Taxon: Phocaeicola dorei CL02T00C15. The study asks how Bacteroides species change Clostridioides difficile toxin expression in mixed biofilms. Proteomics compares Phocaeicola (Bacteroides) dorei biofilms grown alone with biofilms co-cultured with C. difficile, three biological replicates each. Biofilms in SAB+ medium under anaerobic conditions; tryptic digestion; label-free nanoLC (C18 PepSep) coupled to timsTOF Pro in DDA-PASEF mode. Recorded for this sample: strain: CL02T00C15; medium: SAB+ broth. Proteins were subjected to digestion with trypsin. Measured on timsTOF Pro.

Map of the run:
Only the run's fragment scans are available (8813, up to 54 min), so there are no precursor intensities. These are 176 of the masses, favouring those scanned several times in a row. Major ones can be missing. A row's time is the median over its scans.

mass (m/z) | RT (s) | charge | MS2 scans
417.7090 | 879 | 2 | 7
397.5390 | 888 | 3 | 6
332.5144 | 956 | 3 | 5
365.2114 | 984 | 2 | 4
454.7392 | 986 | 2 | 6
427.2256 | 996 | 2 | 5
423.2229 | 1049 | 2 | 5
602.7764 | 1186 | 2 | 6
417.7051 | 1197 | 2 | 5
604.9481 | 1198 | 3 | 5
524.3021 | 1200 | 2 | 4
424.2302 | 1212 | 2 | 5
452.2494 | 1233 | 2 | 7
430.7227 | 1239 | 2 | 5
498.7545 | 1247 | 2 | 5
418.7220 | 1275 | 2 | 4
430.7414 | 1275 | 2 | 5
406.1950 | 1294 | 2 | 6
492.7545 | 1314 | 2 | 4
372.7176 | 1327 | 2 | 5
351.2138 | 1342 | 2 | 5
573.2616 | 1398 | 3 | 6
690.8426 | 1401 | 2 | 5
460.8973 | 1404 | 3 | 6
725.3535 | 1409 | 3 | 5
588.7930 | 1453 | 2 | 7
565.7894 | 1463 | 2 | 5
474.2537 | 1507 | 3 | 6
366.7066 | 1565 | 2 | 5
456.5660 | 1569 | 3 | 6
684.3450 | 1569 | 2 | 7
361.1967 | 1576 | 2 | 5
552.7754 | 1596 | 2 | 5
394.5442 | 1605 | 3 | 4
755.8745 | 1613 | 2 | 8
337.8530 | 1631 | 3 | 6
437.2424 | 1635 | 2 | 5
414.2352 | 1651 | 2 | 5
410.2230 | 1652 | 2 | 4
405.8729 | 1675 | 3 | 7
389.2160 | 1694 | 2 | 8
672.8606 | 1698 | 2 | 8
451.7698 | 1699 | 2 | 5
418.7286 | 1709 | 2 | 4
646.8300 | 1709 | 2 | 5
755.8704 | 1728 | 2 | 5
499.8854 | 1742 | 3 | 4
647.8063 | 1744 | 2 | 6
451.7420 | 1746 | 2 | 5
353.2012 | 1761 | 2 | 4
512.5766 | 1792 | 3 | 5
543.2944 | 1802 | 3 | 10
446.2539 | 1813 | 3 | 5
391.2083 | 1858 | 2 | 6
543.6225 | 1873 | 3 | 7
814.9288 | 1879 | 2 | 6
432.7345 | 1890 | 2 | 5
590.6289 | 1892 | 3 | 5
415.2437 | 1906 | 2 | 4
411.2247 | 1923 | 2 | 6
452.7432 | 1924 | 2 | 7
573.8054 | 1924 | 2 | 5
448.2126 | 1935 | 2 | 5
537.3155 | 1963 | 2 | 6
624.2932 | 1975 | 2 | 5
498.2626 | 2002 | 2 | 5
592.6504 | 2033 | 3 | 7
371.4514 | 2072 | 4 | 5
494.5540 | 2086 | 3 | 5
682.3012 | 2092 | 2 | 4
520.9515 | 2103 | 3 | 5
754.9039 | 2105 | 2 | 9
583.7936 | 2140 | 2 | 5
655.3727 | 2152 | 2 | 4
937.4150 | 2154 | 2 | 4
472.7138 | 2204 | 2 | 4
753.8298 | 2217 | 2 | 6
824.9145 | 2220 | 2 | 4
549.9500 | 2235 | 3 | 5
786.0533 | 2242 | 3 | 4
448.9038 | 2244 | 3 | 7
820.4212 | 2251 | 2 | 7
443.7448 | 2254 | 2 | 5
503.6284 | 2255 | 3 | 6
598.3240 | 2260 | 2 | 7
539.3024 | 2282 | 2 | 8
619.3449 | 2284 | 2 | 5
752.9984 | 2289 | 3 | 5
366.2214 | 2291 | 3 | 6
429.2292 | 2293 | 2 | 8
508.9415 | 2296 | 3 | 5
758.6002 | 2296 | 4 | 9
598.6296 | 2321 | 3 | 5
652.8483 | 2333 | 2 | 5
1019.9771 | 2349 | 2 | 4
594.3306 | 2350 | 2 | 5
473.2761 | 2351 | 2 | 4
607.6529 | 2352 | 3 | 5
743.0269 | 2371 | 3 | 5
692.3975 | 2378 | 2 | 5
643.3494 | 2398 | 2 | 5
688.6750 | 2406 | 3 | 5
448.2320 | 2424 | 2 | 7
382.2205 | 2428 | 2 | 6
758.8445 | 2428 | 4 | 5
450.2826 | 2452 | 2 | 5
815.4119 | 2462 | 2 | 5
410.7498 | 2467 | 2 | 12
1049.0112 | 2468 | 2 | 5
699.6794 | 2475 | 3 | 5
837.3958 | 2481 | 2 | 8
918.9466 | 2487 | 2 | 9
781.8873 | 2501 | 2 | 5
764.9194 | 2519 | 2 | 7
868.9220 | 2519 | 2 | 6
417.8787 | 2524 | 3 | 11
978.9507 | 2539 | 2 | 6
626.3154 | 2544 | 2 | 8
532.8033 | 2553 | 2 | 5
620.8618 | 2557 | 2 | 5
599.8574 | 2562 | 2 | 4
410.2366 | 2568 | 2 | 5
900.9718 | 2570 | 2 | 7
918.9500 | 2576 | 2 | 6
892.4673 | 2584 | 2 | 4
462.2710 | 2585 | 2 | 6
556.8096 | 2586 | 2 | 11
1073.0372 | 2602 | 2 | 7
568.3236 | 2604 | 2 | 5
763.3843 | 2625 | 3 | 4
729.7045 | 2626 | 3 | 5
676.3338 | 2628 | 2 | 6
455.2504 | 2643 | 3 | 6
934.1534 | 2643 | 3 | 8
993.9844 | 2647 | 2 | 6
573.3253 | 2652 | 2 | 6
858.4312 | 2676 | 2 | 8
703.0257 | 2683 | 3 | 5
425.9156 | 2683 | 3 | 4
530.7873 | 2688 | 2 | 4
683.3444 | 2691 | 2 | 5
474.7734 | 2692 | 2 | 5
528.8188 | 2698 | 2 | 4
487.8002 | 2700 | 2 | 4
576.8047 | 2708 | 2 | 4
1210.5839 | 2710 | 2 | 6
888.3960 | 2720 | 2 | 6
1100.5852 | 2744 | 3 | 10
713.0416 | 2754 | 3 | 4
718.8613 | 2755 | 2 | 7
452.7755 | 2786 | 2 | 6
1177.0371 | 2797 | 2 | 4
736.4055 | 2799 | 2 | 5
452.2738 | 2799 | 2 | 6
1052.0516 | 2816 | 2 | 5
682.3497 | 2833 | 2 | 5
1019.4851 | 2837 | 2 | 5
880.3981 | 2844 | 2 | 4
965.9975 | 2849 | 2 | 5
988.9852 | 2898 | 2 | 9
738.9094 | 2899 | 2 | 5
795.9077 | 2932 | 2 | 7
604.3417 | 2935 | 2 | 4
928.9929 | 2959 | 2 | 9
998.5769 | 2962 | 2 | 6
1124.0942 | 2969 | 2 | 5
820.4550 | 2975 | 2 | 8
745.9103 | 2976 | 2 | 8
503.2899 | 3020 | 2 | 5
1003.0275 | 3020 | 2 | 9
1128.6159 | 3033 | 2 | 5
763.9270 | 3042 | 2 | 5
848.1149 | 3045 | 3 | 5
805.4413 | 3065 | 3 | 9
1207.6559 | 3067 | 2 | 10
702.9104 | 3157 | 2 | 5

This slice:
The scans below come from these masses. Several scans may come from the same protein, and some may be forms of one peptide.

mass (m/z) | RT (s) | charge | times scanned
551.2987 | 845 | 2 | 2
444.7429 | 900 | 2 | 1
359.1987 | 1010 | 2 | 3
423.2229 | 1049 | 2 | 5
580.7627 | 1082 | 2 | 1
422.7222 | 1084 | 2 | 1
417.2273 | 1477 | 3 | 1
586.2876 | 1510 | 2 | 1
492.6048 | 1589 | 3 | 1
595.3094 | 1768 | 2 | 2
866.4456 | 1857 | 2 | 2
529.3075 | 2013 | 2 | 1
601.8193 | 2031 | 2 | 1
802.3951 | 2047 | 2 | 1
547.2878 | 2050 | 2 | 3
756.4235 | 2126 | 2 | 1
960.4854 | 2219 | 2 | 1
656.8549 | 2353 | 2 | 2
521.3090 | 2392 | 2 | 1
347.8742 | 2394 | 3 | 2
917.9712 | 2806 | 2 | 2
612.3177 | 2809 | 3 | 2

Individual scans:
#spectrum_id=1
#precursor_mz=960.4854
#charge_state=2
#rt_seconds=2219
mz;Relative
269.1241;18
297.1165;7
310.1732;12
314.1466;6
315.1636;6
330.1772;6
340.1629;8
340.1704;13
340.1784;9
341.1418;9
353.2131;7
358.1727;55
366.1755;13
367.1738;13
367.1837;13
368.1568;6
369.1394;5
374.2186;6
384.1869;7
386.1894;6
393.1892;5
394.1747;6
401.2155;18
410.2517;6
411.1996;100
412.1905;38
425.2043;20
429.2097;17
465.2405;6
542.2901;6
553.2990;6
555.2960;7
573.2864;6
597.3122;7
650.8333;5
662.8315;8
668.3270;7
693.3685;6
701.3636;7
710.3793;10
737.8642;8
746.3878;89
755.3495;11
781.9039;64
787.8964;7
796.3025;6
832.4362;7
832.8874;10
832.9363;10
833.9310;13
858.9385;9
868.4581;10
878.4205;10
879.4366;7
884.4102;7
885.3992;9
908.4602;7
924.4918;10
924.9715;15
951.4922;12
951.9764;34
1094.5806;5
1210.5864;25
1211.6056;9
Peptide: ANATAPAINVIESDKDYK
Confidence: high, 99%
Fragment annotation:
310.1732 y2
330.1772 a4
340.1629 b4-H2O
341.1418 b4-NH3
358.1727 b4
401.2155 a5
411.1996 b5-H2O
412.1905 b5-NH3
425.2043 y3
429.2097 b5
553.2990 y4
668.3270 y5
693.3685 b8-NH3
710.3793 b8
737.8642 y13-NH3^2
746.3878 y13^2
755.3495 y6
781.9039 y14^2
832.4362 y15^2
832.9363 y15^2 iso1
858.9385 y16-H2O^2
878.4205 b17-H2O^2
884.4102 y7
924.9715 y17^2
951.4922 parent-H2O^2
951.9764 parent-NH3^2
1210.5864 y10

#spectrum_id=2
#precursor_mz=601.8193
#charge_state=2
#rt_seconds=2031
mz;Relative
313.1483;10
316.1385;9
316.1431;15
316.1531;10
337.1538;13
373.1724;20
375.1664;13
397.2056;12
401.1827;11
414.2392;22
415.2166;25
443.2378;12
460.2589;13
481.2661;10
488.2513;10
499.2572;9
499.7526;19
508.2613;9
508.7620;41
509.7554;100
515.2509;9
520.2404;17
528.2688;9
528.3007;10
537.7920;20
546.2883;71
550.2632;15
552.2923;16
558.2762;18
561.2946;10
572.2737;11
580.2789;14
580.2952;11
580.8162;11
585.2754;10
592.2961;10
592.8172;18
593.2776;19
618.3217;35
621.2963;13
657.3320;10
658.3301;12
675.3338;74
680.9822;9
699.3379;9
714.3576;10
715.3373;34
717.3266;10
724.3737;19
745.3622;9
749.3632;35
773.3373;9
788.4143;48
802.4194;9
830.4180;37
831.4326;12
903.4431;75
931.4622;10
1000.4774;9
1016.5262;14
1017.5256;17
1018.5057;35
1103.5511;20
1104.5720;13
Peptide: VSLDIEPQSSK
Confidence: high, 99%
Fragment annotation:
313.1483 internal-PQS
397.2056 b4-H2O
415.2166 b4
499.7526 y9-H2O^2
508.7620 y9^2
528.2688 y5-H2O
528.3007 b5
546.2883 y5
552.2923 y10^2
592.8172 parent-H2O^2
657.3320 y6-H2O
675.3338 y6
788.4143 y7
903.4431 y8
1016.5262 y9
1017.5256 y9 iso1
1103.5511 y10

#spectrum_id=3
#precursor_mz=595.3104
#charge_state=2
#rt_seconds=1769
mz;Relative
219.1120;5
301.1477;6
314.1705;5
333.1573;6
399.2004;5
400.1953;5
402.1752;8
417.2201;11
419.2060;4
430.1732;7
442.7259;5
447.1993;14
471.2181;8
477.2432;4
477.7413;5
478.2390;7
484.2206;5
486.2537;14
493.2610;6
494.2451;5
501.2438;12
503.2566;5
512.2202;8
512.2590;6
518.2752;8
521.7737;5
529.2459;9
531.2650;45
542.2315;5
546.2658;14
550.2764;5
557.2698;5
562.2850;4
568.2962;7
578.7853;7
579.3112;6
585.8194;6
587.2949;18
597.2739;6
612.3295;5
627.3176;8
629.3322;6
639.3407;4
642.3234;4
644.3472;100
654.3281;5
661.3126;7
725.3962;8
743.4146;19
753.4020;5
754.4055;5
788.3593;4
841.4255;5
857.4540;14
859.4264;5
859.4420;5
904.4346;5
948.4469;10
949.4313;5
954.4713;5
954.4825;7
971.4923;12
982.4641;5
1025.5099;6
Peptide: FANNVLNQNR
Confidence: high, 99%
Fragment annotation:
219.1120 b2
333.1573 b3
399.2004 internal-ANNV
400.1953 y3-NH3
417.2201 y3
419.2060 a4
430.1732 b4-NH3
447.1993 b4
477.7413 y8-NH3^2
486.2537 y8^2
518.2752 a5
521.7737 y9^2
529.2459 b5-NH3
531.2650 y4
546.2658 b5
627.3176 y5-NH3
642.3234 b6-NH3
644.3472 y5
743.4146 y6
857.4540 y7
954.4713 y8-NH3
971.4923 y8
1025.5099 y9-NH3

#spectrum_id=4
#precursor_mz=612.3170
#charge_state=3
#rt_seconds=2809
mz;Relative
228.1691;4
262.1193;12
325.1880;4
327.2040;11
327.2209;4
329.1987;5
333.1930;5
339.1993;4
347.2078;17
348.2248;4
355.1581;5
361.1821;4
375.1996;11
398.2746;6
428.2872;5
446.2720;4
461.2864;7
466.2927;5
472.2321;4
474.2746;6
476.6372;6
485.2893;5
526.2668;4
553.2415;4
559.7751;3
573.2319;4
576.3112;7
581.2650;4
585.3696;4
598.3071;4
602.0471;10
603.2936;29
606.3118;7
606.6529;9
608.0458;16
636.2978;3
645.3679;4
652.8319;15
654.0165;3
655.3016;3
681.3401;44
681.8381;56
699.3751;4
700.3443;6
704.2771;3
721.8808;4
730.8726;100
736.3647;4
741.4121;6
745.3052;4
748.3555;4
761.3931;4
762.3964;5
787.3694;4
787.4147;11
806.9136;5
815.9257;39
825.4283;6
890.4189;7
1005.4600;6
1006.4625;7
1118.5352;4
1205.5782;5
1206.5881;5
Peptide: GFGIVGVSLDENADKWK
Confidence: high, 99%
Fragment annotation:
262.1193 b3
327.2040 internal-GIVG
333.1930 y2
347.2078 a4
375.1996 b4
461.2864 y3
474.2746 b5
559.7751 y9^2
576.3112 y4
603.2936 y10^2
606.3118 parent-H2O^3
652.8319 y11^2
681.3401 y12^2
681.8381 y12^2 iso1
699.3751 b8-H2O
721.8808 y13-H2O^2
730.8726 y13^2
761.3931 y6
787.4147 y14^2
806.9136 y15-H2O^2
815.9257 y15^2
890.4189 y7
1005.4600 y8
1006.4625 y8 iso1
1118.5352 y9
1205.5782 y10
1206.5881 y10 iso1

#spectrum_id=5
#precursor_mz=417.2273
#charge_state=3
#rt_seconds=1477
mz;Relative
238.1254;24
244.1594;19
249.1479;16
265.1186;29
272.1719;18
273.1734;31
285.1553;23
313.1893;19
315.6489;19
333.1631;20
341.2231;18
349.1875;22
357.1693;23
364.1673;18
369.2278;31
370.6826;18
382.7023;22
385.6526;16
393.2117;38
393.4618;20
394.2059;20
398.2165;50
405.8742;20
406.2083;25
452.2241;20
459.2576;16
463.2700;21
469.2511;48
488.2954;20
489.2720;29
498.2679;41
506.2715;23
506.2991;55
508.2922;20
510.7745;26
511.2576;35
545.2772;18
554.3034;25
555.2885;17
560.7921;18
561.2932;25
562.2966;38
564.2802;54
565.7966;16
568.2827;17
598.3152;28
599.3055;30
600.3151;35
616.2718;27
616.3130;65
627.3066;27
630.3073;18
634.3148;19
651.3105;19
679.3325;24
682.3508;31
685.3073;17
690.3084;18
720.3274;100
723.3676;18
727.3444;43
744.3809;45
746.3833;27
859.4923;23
Peptide: KTYIQFAHNK
Confidence: high, 99%
Fragment annotation:
382.7023 b6-NH3^2
393.2117 b3
398.2165 y3
452.2241 y4-NH3
469.2511 y4
488.2954 b4-H2O
489.2720 b4-NH3
506.2991 b4
510.7745 y8^2
561.2932 y9^2
599.3055 y5-NH3
616.3130 y5
727.3444 y6-NH3
744.3809 y6

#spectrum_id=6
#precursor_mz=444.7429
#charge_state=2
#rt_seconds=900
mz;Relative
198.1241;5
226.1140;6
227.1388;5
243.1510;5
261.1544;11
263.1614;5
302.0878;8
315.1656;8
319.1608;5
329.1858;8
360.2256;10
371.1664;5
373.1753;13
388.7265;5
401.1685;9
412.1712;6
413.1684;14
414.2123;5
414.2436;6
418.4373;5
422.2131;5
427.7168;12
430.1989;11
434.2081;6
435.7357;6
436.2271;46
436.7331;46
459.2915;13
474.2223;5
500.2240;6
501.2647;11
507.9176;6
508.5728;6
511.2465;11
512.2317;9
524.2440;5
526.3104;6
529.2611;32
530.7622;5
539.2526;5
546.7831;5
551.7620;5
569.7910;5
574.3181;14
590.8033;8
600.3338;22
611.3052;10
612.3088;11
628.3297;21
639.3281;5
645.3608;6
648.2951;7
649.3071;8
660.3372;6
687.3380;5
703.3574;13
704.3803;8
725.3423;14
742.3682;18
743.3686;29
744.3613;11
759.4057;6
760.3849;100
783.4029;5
Peptide: KGEDVVNK
Confidence: high, 99%
Fragment annotation:
261.1544 y2
315.1656 b3
360.2256 y3
401.1685 internal-GEDV
413.1684 b4-NH3
430.1989 b4
435.7357 parent-H2O^2
436.2271 parent-NH3^2
436.7331 parent-NH3^2 iso1
459.2915 y4
501.2647 a5
511.2465 b5-H2O
512.2317 b5-NH3
529.2611 b5
574.3181 y5
600.3338 a6
611.3052 b6-NH3
628.3297 b6
703.3574 y6
725.3423 b7-NH3
742.3682 b7
743.3686 y7-NH3
760.3849 y7

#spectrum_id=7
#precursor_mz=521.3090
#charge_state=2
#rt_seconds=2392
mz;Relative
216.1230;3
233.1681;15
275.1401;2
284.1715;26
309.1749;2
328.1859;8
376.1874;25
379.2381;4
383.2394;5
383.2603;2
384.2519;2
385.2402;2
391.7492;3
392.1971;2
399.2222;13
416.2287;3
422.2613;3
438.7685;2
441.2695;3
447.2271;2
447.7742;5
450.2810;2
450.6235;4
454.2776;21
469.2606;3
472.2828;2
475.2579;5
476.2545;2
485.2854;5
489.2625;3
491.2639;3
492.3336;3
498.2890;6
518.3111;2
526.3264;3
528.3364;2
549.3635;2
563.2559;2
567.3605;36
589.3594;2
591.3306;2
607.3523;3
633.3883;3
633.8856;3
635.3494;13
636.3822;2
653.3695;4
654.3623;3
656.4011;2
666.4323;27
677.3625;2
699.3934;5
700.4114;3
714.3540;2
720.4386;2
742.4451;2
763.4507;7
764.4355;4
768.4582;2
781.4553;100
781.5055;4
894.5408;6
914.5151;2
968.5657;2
Peptide: FIDVLAVHK
Confidence: high, 99%
Fragment annotation:
233.1681 a2
284.1715 y2
328.1859 internal-IDV
376.1874 b3
383.2394 y3
399.2222 internal-DVLA
438.7685 y8-H2O^2
441.2695 internal-IDVL
447.7742 y8^2
454.2776 y4
475.2579 b4
567.3605 y5
666.4323 y6
763.4507 y7-H2O
764.4355 y7-NH3
781.4553 y7
894.5408 y8

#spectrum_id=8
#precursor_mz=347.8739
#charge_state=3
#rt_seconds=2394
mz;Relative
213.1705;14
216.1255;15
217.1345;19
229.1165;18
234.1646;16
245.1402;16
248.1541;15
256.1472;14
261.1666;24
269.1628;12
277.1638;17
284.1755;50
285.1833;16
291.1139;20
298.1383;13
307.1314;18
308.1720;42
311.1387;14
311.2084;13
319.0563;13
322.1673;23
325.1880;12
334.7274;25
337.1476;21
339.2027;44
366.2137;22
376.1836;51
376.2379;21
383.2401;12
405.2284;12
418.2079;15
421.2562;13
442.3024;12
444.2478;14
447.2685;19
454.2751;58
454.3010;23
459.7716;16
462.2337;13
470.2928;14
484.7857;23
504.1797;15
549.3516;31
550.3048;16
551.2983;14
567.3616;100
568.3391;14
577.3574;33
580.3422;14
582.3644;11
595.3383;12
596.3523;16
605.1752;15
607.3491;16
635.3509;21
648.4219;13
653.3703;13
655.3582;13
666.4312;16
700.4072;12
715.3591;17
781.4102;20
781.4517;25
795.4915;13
Same neutral mass as scan 7, at another charge and at about the same time. Shared peaks include that scan's b3, y2, y3, y4, y5, y6 and y7.
Peptide: FIDVLAVHK
Confidence: high, 99%
Fragment annotation:
284.1755 y2
308.1720 internal-AVH
366.2137 y3-NH3
376.1836 b3
383.2401 y3
421.2562 internal-LAVH
454.2751 y4
567.3616 y5
666.4312 y6
781.4517 y7

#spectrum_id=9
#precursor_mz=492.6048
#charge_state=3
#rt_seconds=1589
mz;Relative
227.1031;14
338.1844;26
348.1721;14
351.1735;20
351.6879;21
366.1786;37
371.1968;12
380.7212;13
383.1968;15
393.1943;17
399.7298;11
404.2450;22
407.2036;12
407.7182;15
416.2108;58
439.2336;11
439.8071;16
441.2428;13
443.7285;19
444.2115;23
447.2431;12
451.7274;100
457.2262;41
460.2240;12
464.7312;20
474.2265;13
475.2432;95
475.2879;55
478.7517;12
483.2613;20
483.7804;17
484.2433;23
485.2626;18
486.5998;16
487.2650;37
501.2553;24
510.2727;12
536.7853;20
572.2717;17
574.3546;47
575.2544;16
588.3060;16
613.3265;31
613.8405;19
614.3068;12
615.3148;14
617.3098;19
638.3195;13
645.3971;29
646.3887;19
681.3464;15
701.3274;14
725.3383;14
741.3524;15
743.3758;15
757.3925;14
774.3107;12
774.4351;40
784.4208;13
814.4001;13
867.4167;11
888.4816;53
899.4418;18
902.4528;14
Peptide: HISHINEAVASGIK
Confidence: high, 99%
Fragment annotation:
338.1844 b3
351.6879 b6^2
404.2450 y4
407.2036 b7-H2O^2
416.2108 b7^2
447.2431 a4
451.7274 b8^2
457.2262 b4-H2O
475.2432 b4
475.2879 y5
486.5998 parent-H2O^3
501.2553 b9^2
536.7853 b10^2
574.3546 y6
613.3265 y12^2
645.3971 y7
774.4351 y8
814.4001 b7-NH3
888.4816 y9
902.4528 b8

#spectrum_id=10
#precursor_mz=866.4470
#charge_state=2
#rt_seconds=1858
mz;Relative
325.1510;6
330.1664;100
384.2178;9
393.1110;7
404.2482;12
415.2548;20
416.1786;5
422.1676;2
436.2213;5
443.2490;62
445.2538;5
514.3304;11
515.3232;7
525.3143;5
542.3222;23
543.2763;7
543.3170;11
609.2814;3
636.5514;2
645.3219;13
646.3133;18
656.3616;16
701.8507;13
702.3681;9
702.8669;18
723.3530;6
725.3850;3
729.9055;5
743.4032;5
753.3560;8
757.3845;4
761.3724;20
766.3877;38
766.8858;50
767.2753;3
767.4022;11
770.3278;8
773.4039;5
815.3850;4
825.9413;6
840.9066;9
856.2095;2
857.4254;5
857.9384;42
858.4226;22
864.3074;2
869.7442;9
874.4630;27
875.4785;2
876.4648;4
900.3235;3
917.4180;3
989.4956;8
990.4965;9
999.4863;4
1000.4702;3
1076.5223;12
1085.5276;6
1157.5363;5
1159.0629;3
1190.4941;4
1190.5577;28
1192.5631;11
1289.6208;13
Peptide: SIEIVNSDINNEEKK
Confidence: high, 99%
Fragment annotation:
330.1664 b3
404.2482 y3
415.2548 a4
416.1786 internal-VNSD
443.2490 b4
542.3222 b5
645.3219 y11^2
656.3616 b6
701.8507 y12^2
725.3850 b7-H2O
743.4032 b7
757.3845 y13-H2O^2
761.3724 y6
766.3877 y13^2
766.8858 y13^2 iso1
857.4254 parent-H2O^2
857.9384 parent-NH3^2
858.4226 b8
874.4630 y7
989.4956 y8
990.4965 y8 iso1
1076.5223 y9
1085.5276 b10
1190.5577 y10
1289.6208 y11

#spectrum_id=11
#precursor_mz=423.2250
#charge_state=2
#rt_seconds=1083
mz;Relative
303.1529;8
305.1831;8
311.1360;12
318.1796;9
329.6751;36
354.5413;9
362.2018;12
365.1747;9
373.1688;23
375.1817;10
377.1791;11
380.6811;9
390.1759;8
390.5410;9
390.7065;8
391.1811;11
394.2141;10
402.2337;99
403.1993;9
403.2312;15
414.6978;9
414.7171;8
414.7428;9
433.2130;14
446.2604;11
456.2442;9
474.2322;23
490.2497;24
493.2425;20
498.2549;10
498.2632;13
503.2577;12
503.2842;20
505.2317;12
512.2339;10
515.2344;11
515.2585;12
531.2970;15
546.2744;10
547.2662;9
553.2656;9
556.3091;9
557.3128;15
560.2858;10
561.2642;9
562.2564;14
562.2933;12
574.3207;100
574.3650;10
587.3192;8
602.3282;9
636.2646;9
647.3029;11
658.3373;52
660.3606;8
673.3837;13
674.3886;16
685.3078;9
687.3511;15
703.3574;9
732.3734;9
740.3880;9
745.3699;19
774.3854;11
Peptide: VSPAVEDK picked at isotope +1
Confidence: fairly high, 95%
Fragment annotation:
329.6751 y6^2
373.1688 y3-H2O
391.1811 y3
490.2497 y4
658.3373 y6
745.3699 y7

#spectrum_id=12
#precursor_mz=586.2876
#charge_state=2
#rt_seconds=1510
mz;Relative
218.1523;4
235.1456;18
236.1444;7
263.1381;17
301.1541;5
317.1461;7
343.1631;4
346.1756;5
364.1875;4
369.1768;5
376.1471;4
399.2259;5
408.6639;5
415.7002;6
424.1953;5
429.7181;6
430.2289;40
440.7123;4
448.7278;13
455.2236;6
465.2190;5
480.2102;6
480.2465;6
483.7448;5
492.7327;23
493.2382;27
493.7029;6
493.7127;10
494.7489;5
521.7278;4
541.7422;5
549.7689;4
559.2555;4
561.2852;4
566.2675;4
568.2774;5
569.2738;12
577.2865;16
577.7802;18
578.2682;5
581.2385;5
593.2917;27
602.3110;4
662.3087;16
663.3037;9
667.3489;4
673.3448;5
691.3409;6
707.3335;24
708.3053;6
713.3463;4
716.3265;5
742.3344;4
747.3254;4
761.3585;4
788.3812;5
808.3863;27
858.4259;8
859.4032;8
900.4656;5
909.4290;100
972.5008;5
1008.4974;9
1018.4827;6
Peptide: YVTTNYPDAK
Confidence: high, 99%
Fragment annotation:
218.1523 y2
235.1456 a2
263.1381 b2
317.1461 internal-TTN
346.1756 b3-H2O
364.1875 b3
376.1471 internal-YPD
430.2289 y4
455.2236 y8^2
480.2102 internal-TTNY
593.2917 y5
707.3335 y6
742.3344 b6
808.3863 y7
909.4290 y8
1008.4974 y9

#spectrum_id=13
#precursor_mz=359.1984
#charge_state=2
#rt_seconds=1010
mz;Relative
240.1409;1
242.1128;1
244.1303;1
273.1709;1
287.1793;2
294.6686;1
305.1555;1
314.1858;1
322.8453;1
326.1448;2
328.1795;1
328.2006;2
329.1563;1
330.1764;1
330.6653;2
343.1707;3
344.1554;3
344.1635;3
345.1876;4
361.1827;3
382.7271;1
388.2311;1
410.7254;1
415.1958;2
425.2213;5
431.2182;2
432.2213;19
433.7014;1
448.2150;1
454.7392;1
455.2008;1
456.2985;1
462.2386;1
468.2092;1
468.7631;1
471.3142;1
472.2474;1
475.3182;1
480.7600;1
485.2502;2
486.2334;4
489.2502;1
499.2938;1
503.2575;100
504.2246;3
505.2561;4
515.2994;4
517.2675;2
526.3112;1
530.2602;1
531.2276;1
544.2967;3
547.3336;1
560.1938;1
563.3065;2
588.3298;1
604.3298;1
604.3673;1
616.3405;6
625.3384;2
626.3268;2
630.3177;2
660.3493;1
Peptide: TIAAEGR
Confidence: fairly high, 95%
Fragment annotation:
343.1707 y3-H2O
344.1554 y3-NH3
361.1827 y3
415.1958 y4-NH3
432.2213 y4
485.2502 y5-H2O
486.2334 y5-NH3
503.2575 y5
616.3405 y6

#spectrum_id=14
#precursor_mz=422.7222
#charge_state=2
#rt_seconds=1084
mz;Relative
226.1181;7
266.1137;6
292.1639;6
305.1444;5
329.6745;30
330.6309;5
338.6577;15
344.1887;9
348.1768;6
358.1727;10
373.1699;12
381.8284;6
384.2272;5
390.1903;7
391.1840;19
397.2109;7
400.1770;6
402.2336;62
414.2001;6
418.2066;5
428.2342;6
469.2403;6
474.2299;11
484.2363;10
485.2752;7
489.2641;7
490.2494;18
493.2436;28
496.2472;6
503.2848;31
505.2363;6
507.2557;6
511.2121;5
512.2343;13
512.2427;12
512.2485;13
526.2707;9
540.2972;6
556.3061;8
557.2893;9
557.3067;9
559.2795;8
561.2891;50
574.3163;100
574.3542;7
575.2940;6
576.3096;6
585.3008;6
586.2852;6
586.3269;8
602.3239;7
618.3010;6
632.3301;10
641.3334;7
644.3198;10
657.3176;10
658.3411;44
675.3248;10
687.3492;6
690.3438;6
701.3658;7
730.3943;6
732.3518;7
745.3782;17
Peptide: VSPAVEDK
Confidence: fairly high, 90%
Fragment annotation:
329.6745 y6^2
373.1699 y3-H2O
391.1840 y3
397.2109 internal-PAVE
490.2494 y4
512.2343 internal-PAVED
561.2891 y5
658.3411 y6
745.3782 y7

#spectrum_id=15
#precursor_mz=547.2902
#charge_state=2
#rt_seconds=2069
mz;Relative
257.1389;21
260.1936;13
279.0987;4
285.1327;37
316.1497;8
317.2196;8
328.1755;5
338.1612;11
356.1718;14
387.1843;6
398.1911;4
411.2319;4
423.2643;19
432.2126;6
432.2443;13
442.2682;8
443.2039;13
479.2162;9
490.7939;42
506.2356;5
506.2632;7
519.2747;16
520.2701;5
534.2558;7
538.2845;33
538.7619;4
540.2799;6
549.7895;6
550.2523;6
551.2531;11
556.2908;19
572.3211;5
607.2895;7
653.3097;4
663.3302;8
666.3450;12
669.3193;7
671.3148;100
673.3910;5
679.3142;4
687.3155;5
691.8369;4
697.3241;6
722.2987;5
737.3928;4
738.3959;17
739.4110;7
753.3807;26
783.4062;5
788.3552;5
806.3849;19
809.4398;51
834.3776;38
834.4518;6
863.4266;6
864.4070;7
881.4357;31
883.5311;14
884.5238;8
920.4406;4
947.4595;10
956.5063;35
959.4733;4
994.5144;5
Peptide: HFASIDYIK
Confidence: high, 99%
Fragment annotation:
257.1389 a2
260.1936 y2
279.0987 internal-DY
285.1327 b2
316.1497 internal-SID
328.1755 a3
338.1612 b3-H2O
356.1718 b3
387.1843 internal-ASID
423.2643 y3
443.2039 b4
479.2162 internal-SIDY
520.2701 y4-H2O
538.2845 y4
556.2908 b5
653.3097 b6-H2O
671.3148 b6
738.3959 y6
806.3849 a7
809.4398 y7
834.3776 b7
947.4595 b8
956.5063 y8

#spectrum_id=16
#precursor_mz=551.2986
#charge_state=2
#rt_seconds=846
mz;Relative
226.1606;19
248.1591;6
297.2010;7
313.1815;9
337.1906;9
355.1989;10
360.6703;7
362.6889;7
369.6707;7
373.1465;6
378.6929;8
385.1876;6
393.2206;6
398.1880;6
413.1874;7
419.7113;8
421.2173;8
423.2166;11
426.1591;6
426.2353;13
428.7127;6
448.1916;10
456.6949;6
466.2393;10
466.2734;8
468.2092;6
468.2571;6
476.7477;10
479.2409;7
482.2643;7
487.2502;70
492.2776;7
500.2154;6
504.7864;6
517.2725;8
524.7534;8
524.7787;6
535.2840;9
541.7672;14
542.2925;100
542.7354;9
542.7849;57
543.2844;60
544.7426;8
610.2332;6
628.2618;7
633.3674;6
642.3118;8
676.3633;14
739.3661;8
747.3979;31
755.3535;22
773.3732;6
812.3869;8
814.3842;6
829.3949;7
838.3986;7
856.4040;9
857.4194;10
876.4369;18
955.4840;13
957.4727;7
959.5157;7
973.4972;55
Peptide: KPEATNNTVK
Confidence: high, 99%
Fragment annotation:
337.1906 b3-H2O
355.1989 b3
369.6707 b7-NH3^2
419.7113 b8-H2O^2
426.2353 b4
428.7127 b8^2
487.2502 y9^2
542.2925 parent-H2O^2
542.7849 parent-NH3^2
543.2844 parent-NH3^2 iso1
676.3633 y6
747.3979 y7
838.3986 b8-H2O
856.4040 b8
876.4369 y8
955.4840 b9
973.4972 y9

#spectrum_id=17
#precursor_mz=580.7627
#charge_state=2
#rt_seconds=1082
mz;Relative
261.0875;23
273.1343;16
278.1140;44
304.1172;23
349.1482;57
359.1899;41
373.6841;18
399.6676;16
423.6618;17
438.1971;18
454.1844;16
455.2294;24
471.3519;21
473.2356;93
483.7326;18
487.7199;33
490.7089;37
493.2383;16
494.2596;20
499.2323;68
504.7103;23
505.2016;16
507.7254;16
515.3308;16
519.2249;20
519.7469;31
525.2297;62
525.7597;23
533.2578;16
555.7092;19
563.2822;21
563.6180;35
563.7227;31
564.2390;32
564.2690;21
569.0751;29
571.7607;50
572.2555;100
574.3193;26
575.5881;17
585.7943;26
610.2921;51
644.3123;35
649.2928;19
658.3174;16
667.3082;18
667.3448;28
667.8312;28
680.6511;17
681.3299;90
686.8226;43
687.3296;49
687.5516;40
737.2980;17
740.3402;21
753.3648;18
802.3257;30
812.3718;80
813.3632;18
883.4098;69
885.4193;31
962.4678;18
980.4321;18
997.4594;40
Peptide: YNAMAHNPDK
Confidence: high, 99%
Fragment annotation:
261.0875 b2-NH3
278.1140 b2
349.1482 b3
359.1899 y3
454.1844 internal-MAHN
455.2294 y4-H2O
473.2356 y4
490.7089 y9-NH3^2
499.2323 y9^2
571.7607 parent-H2O^2
572.2555 parent-NH3^2
610.2921 y5
681.3299 y6
802.3257 b7
812.3718 y7
883.4098 y8
980.4321 y9-NH3
997.4594 y9

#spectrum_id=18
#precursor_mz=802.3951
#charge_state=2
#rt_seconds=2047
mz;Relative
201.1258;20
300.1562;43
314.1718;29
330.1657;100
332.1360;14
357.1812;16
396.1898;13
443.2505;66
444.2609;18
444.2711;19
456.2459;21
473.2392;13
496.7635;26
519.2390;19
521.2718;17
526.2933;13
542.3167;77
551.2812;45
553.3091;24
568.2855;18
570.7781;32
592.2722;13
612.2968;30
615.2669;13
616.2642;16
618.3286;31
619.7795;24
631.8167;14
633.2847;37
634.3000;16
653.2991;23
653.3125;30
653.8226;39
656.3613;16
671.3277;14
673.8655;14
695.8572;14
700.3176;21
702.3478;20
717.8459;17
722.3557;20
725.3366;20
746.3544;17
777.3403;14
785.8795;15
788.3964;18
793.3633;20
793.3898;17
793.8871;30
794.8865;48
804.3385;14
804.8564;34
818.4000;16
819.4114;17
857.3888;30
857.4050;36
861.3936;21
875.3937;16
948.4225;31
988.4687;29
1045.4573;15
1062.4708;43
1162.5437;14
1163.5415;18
Compared with scan 10, the neutral mass is about 128.10 Da lighter. Shared peaks include that scan's b3, b4, b5 and b6. Shifted by that mass: scan 10's y8 to 861.3936 (y7 here), y9 to 948.4225 (y8 here), y10 to 1062.4708 (y9 here).
Peptide: SIEIVNSDINNEEK
Confidence: high, 99%
Fragment annotation:
201.1258 b2
330.1657 b3
443.2505 b4
456.2459 internal-EIVN
519.2390 y4
542.3167 b5
615.2669 y5-H2O
616.2642 y5-NH3
633.2847 y5
656.3613 b6
793.3898 parent-H2O^2
793.8871 parent-NH3^2
861.3936 y7
948.4225 y8
1045.4573 y9-NH3
1062.4708 y9

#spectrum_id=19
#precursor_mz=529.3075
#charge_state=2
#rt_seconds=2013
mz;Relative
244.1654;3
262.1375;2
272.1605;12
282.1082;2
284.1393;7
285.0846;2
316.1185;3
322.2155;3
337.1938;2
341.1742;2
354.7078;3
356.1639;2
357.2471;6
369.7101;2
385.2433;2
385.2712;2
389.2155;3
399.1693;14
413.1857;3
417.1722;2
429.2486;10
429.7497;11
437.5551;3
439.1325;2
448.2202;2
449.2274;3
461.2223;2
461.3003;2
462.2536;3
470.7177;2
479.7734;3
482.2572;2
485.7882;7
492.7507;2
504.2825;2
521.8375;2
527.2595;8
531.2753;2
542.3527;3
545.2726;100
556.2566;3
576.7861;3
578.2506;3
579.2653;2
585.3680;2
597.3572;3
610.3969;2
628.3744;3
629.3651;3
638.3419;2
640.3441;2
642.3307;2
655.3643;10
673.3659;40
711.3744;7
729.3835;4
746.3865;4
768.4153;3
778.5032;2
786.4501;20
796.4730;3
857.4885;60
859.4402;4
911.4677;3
Peptide: SIAIKPWDK
Confidence: high, 99%
Fragment annotation:
244.1654 a3
262.1375 y2
272.1605 b3
284.1393 internal-PW
357.2471 a4
385.2433 b4
399.1693 internal-PWD
429.2486 y7^2
429.7497 y7^2 iso1
448.2202 y3
485.7882 y8^2
527.2595 y4-H2O
545.2726 y4
610.3969 b6
655.3643 y5-H2O
673.3659 y5
786.4501 y6
796.4730 b7
857.4885 y7

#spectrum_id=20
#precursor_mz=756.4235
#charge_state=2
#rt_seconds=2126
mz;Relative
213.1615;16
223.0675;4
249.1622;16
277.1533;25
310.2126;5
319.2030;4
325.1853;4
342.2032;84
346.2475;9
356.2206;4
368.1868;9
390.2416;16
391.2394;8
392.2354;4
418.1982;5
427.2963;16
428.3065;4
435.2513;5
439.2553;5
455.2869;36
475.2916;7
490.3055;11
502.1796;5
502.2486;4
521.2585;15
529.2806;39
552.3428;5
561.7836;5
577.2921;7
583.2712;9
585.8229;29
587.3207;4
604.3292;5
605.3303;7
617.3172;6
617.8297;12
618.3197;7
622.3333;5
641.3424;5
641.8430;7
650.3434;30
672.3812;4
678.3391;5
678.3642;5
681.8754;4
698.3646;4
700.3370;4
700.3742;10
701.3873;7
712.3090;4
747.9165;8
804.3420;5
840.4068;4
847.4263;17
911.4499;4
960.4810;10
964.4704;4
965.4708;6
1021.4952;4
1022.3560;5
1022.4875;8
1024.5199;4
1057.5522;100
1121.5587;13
Peptide: IVELPLNEEEKAK
Confidence: high, 99%
Fragment annotation:
213.1615 b2
325.1853 internal-PLN
342.2032 b3
346.2475 y3
439.2553 internal-VELP
455.2869 b4
475.2916 y4
502.1796 internal-NEEE
529.2806 y9^2
552.3428 b5
583.2712 internal-PLNEE
585.8229 y10^2
604.3292 y5
641.3424 y11-H2O^2
641.8430 y11-H2O^2 iso1
650.3434 y11^2
747.9165 parent-NH3^2
847.4263 y7
960.4810 y8
1057.5522 y9

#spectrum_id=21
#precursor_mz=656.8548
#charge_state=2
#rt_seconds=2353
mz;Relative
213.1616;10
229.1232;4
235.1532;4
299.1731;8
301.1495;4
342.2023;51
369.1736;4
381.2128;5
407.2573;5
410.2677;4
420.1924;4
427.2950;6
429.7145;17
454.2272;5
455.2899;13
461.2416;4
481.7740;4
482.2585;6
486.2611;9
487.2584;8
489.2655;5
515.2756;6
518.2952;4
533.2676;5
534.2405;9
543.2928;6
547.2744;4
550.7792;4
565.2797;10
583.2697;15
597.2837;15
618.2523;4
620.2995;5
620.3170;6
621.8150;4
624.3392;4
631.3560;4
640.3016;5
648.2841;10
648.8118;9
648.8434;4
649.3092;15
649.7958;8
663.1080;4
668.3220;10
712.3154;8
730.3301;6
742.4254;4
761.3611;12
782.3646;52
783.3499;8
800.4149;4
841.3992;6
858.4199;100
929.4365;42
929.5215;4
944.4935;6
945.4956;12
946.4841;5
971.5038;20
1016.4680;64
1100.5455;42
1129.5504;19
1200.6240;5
Compared with scan 20, the neutral mass is about 199.14 Da lighter. The peaks in common include that scan's b2, b3 and b4. Moved by the same mass, divided by the ion's charge: scan 20's y7 to 648.2841 (y5 here), y8 to 761.3611 (y6 here), y9 to 858.4199 (y7 here), y9^2 to 429.7145 (y7^2 here), y10^2 to 486.2611 (y8^2 here).
Peptide: IVELPLNEEEK
Confidence: high, 99%
Fragment annotation:
213.1616 b2
342.2023 b3
427.2950 a4
429.7145 y7^2
454.2272 internal-PLNE
455.2899 b4
486.2611 y8^2
534.2405 y4
550.7792 y9^2
583.2697 internal-PLNEE
648.2841 y5
712.3154 internal-PLNEEE
761.3611 y6
841.3992 y7-NH3
858.4199 y7
971.5038 y8
1100.5455 y9

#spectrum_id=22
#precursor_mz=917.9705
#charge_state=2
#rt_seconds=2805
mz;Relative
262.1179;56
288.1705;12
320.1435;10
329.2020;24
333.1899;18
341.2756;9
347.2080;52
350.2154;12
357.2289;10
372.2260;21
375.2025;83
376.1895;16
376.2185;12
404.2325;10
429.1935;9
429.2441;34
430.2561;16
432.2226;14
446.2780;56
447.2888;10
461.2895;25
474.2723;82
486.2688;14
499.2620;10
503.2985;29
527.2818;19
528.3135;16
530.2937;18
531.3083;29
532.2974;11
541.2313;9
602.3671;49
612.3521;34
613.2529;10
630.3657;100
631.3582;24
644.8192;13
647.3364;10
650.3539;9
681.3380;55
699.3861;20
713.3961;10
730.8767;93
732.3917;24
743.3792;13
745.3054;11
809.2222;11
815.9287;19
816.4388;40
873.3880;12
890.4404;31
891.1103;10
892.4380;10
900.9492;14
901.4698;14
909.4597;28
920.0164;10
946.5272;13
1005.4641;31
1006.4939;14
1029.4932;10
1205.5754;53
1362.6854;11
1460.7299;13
The same neutral mass as scan 4, in a different charge state and at about the same time. Shared peaks include that scan's b5, y2, y3, y8, y10, y12^2, y13^2 and y15^2.
Peptide: GFGIVGVSLDENADKWK
Confidence: high, 99%
Fragment annotation:
262.1179 b3
333.1899 y2
347.2080 a4
375.2025 b4
446.2780 a5
461.2895 y3
474.2723 b5
602.3671 a7
612.3521 b7-H2O
630.3657 b7
681.3380 y12^2
699.3861 b8-H2O
730.8767 y13^2
743.3792 y6-H2O
815.9287 y15^2
890.4404 y7
909.4597 parent-NH3^2
1005.4641 y8
1205.5754 y10
1460.7299 y13

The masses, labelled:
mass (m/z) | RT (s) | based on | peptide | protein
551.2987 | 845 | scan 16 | KPEATNNTVK | Tricorn protease homolog (A0A412ZIV9)
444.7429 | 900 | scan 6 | KGEDVVNK | nifJ
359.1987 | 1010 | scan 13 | TIAAEGR | DUF4847 domain-containing protein (A0A076J6R5)
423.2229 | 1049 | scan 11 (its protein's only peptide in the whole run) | VSPAVEDK picked at isotope +1 | Efflux RND transporter periplasmic adaptor subunit (A0A5C6K2L0) (rests on one peptide)
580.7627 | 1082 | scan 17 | YNAMAHNPDK | DUF4847 domain-containing protein (A0A076J6R5)
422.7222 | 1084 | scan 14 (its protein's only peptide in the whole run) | VSPAVEDK | Efflux RND transporter periplasmic adaptor subunit (A0A5C6K2L0) (rests on one peptide)
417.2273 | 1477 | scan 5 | KTYIQFAHNK | DUF4847 domain-containing protein (A0A076J6R5)
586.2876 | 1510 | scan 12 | YVTTNYPDAK | Putative beta-lactamase-inhibitor-like PepSY-like domain-containing protein (A0AA37NWU1)
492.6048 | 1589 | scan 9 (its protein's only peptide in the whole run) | HISHINEAVASGIK | RagB/SusD family nutrient uptake outer membrane protein (A0A412ZGR7) (rests on one peptide)
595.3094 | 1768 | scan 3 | FANNVLNQNR | Membrane protein (A0AA37KL04)
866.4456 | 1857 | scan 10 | SIEIVNSDINNEEKK | DUF5034 domain-containing protein (A0A412ZIW3)
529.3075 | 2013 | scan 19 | SIAIKPWDK | frr
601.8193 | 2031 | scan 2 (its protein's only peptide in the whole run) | VSLDIEPQSSK | beta-galactosidase (A0AAE4LV53) (rests on one peptide)
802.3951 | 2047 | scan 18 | SIEIVNSDINNEEK | DUF5034 domain-containing protein (A0A412ZIW3)
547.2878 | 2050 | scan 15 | HFASIDYIK | beta-N-acetylhexosaminidase (A0A5M5ZZX5)
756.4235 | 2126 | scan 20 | IVELPLNEEEKAK | mdh
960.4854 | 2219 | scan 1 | ANATAPAINVIESDKDYK | Heat-shock protein (A0A0K2HQ24)
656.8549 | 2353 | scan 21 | IVELPLNEEEK | mdh
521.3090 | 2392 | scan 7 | FIDVLAVHK | beta-N-acetylhexosaminidase (A0A5M5ZZX5)
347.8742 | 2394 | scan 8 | FIDVLAVHK | beta-N-acetylhexosaminidase (A0A5M5ZZX5)
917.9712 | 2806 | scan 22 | GFGIVGVSLDENADKWK | AhpC/TSA family protein (A0A0K2HN47)
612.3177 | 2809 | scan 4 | GFGIVGVSLDENADKWK | AhpC/TSA family protein (A0A0K2HN47)

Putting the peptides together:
- Scans 5, 13 and 17: 3 peptides of DUF4847 domain-containing protein (CE91St7_29350, A0A076J6R5). These scans cover residues 54-70 and 153-162 of its 164 residues.
- Scans 7, 8 and 15: 2 peptides of beta-N-acetylhexosaminidase (F2Y61_03740, A0A5M5ZZX5). These scans cover residues 174-182 and 184-192 of its 807 residues.
- Scans 10 and 18: 2 peptides of DUF5034 domain-containing protein (DWW04_05280, A0A412ZIW3). These scans cover residues 156-170 of its 182 residues.
- Scans 20 and 21: 2 peptides of Malate dehydrogenase (mdh, A0A076IW52). These scans cover residues 280-292 of its 313 residues.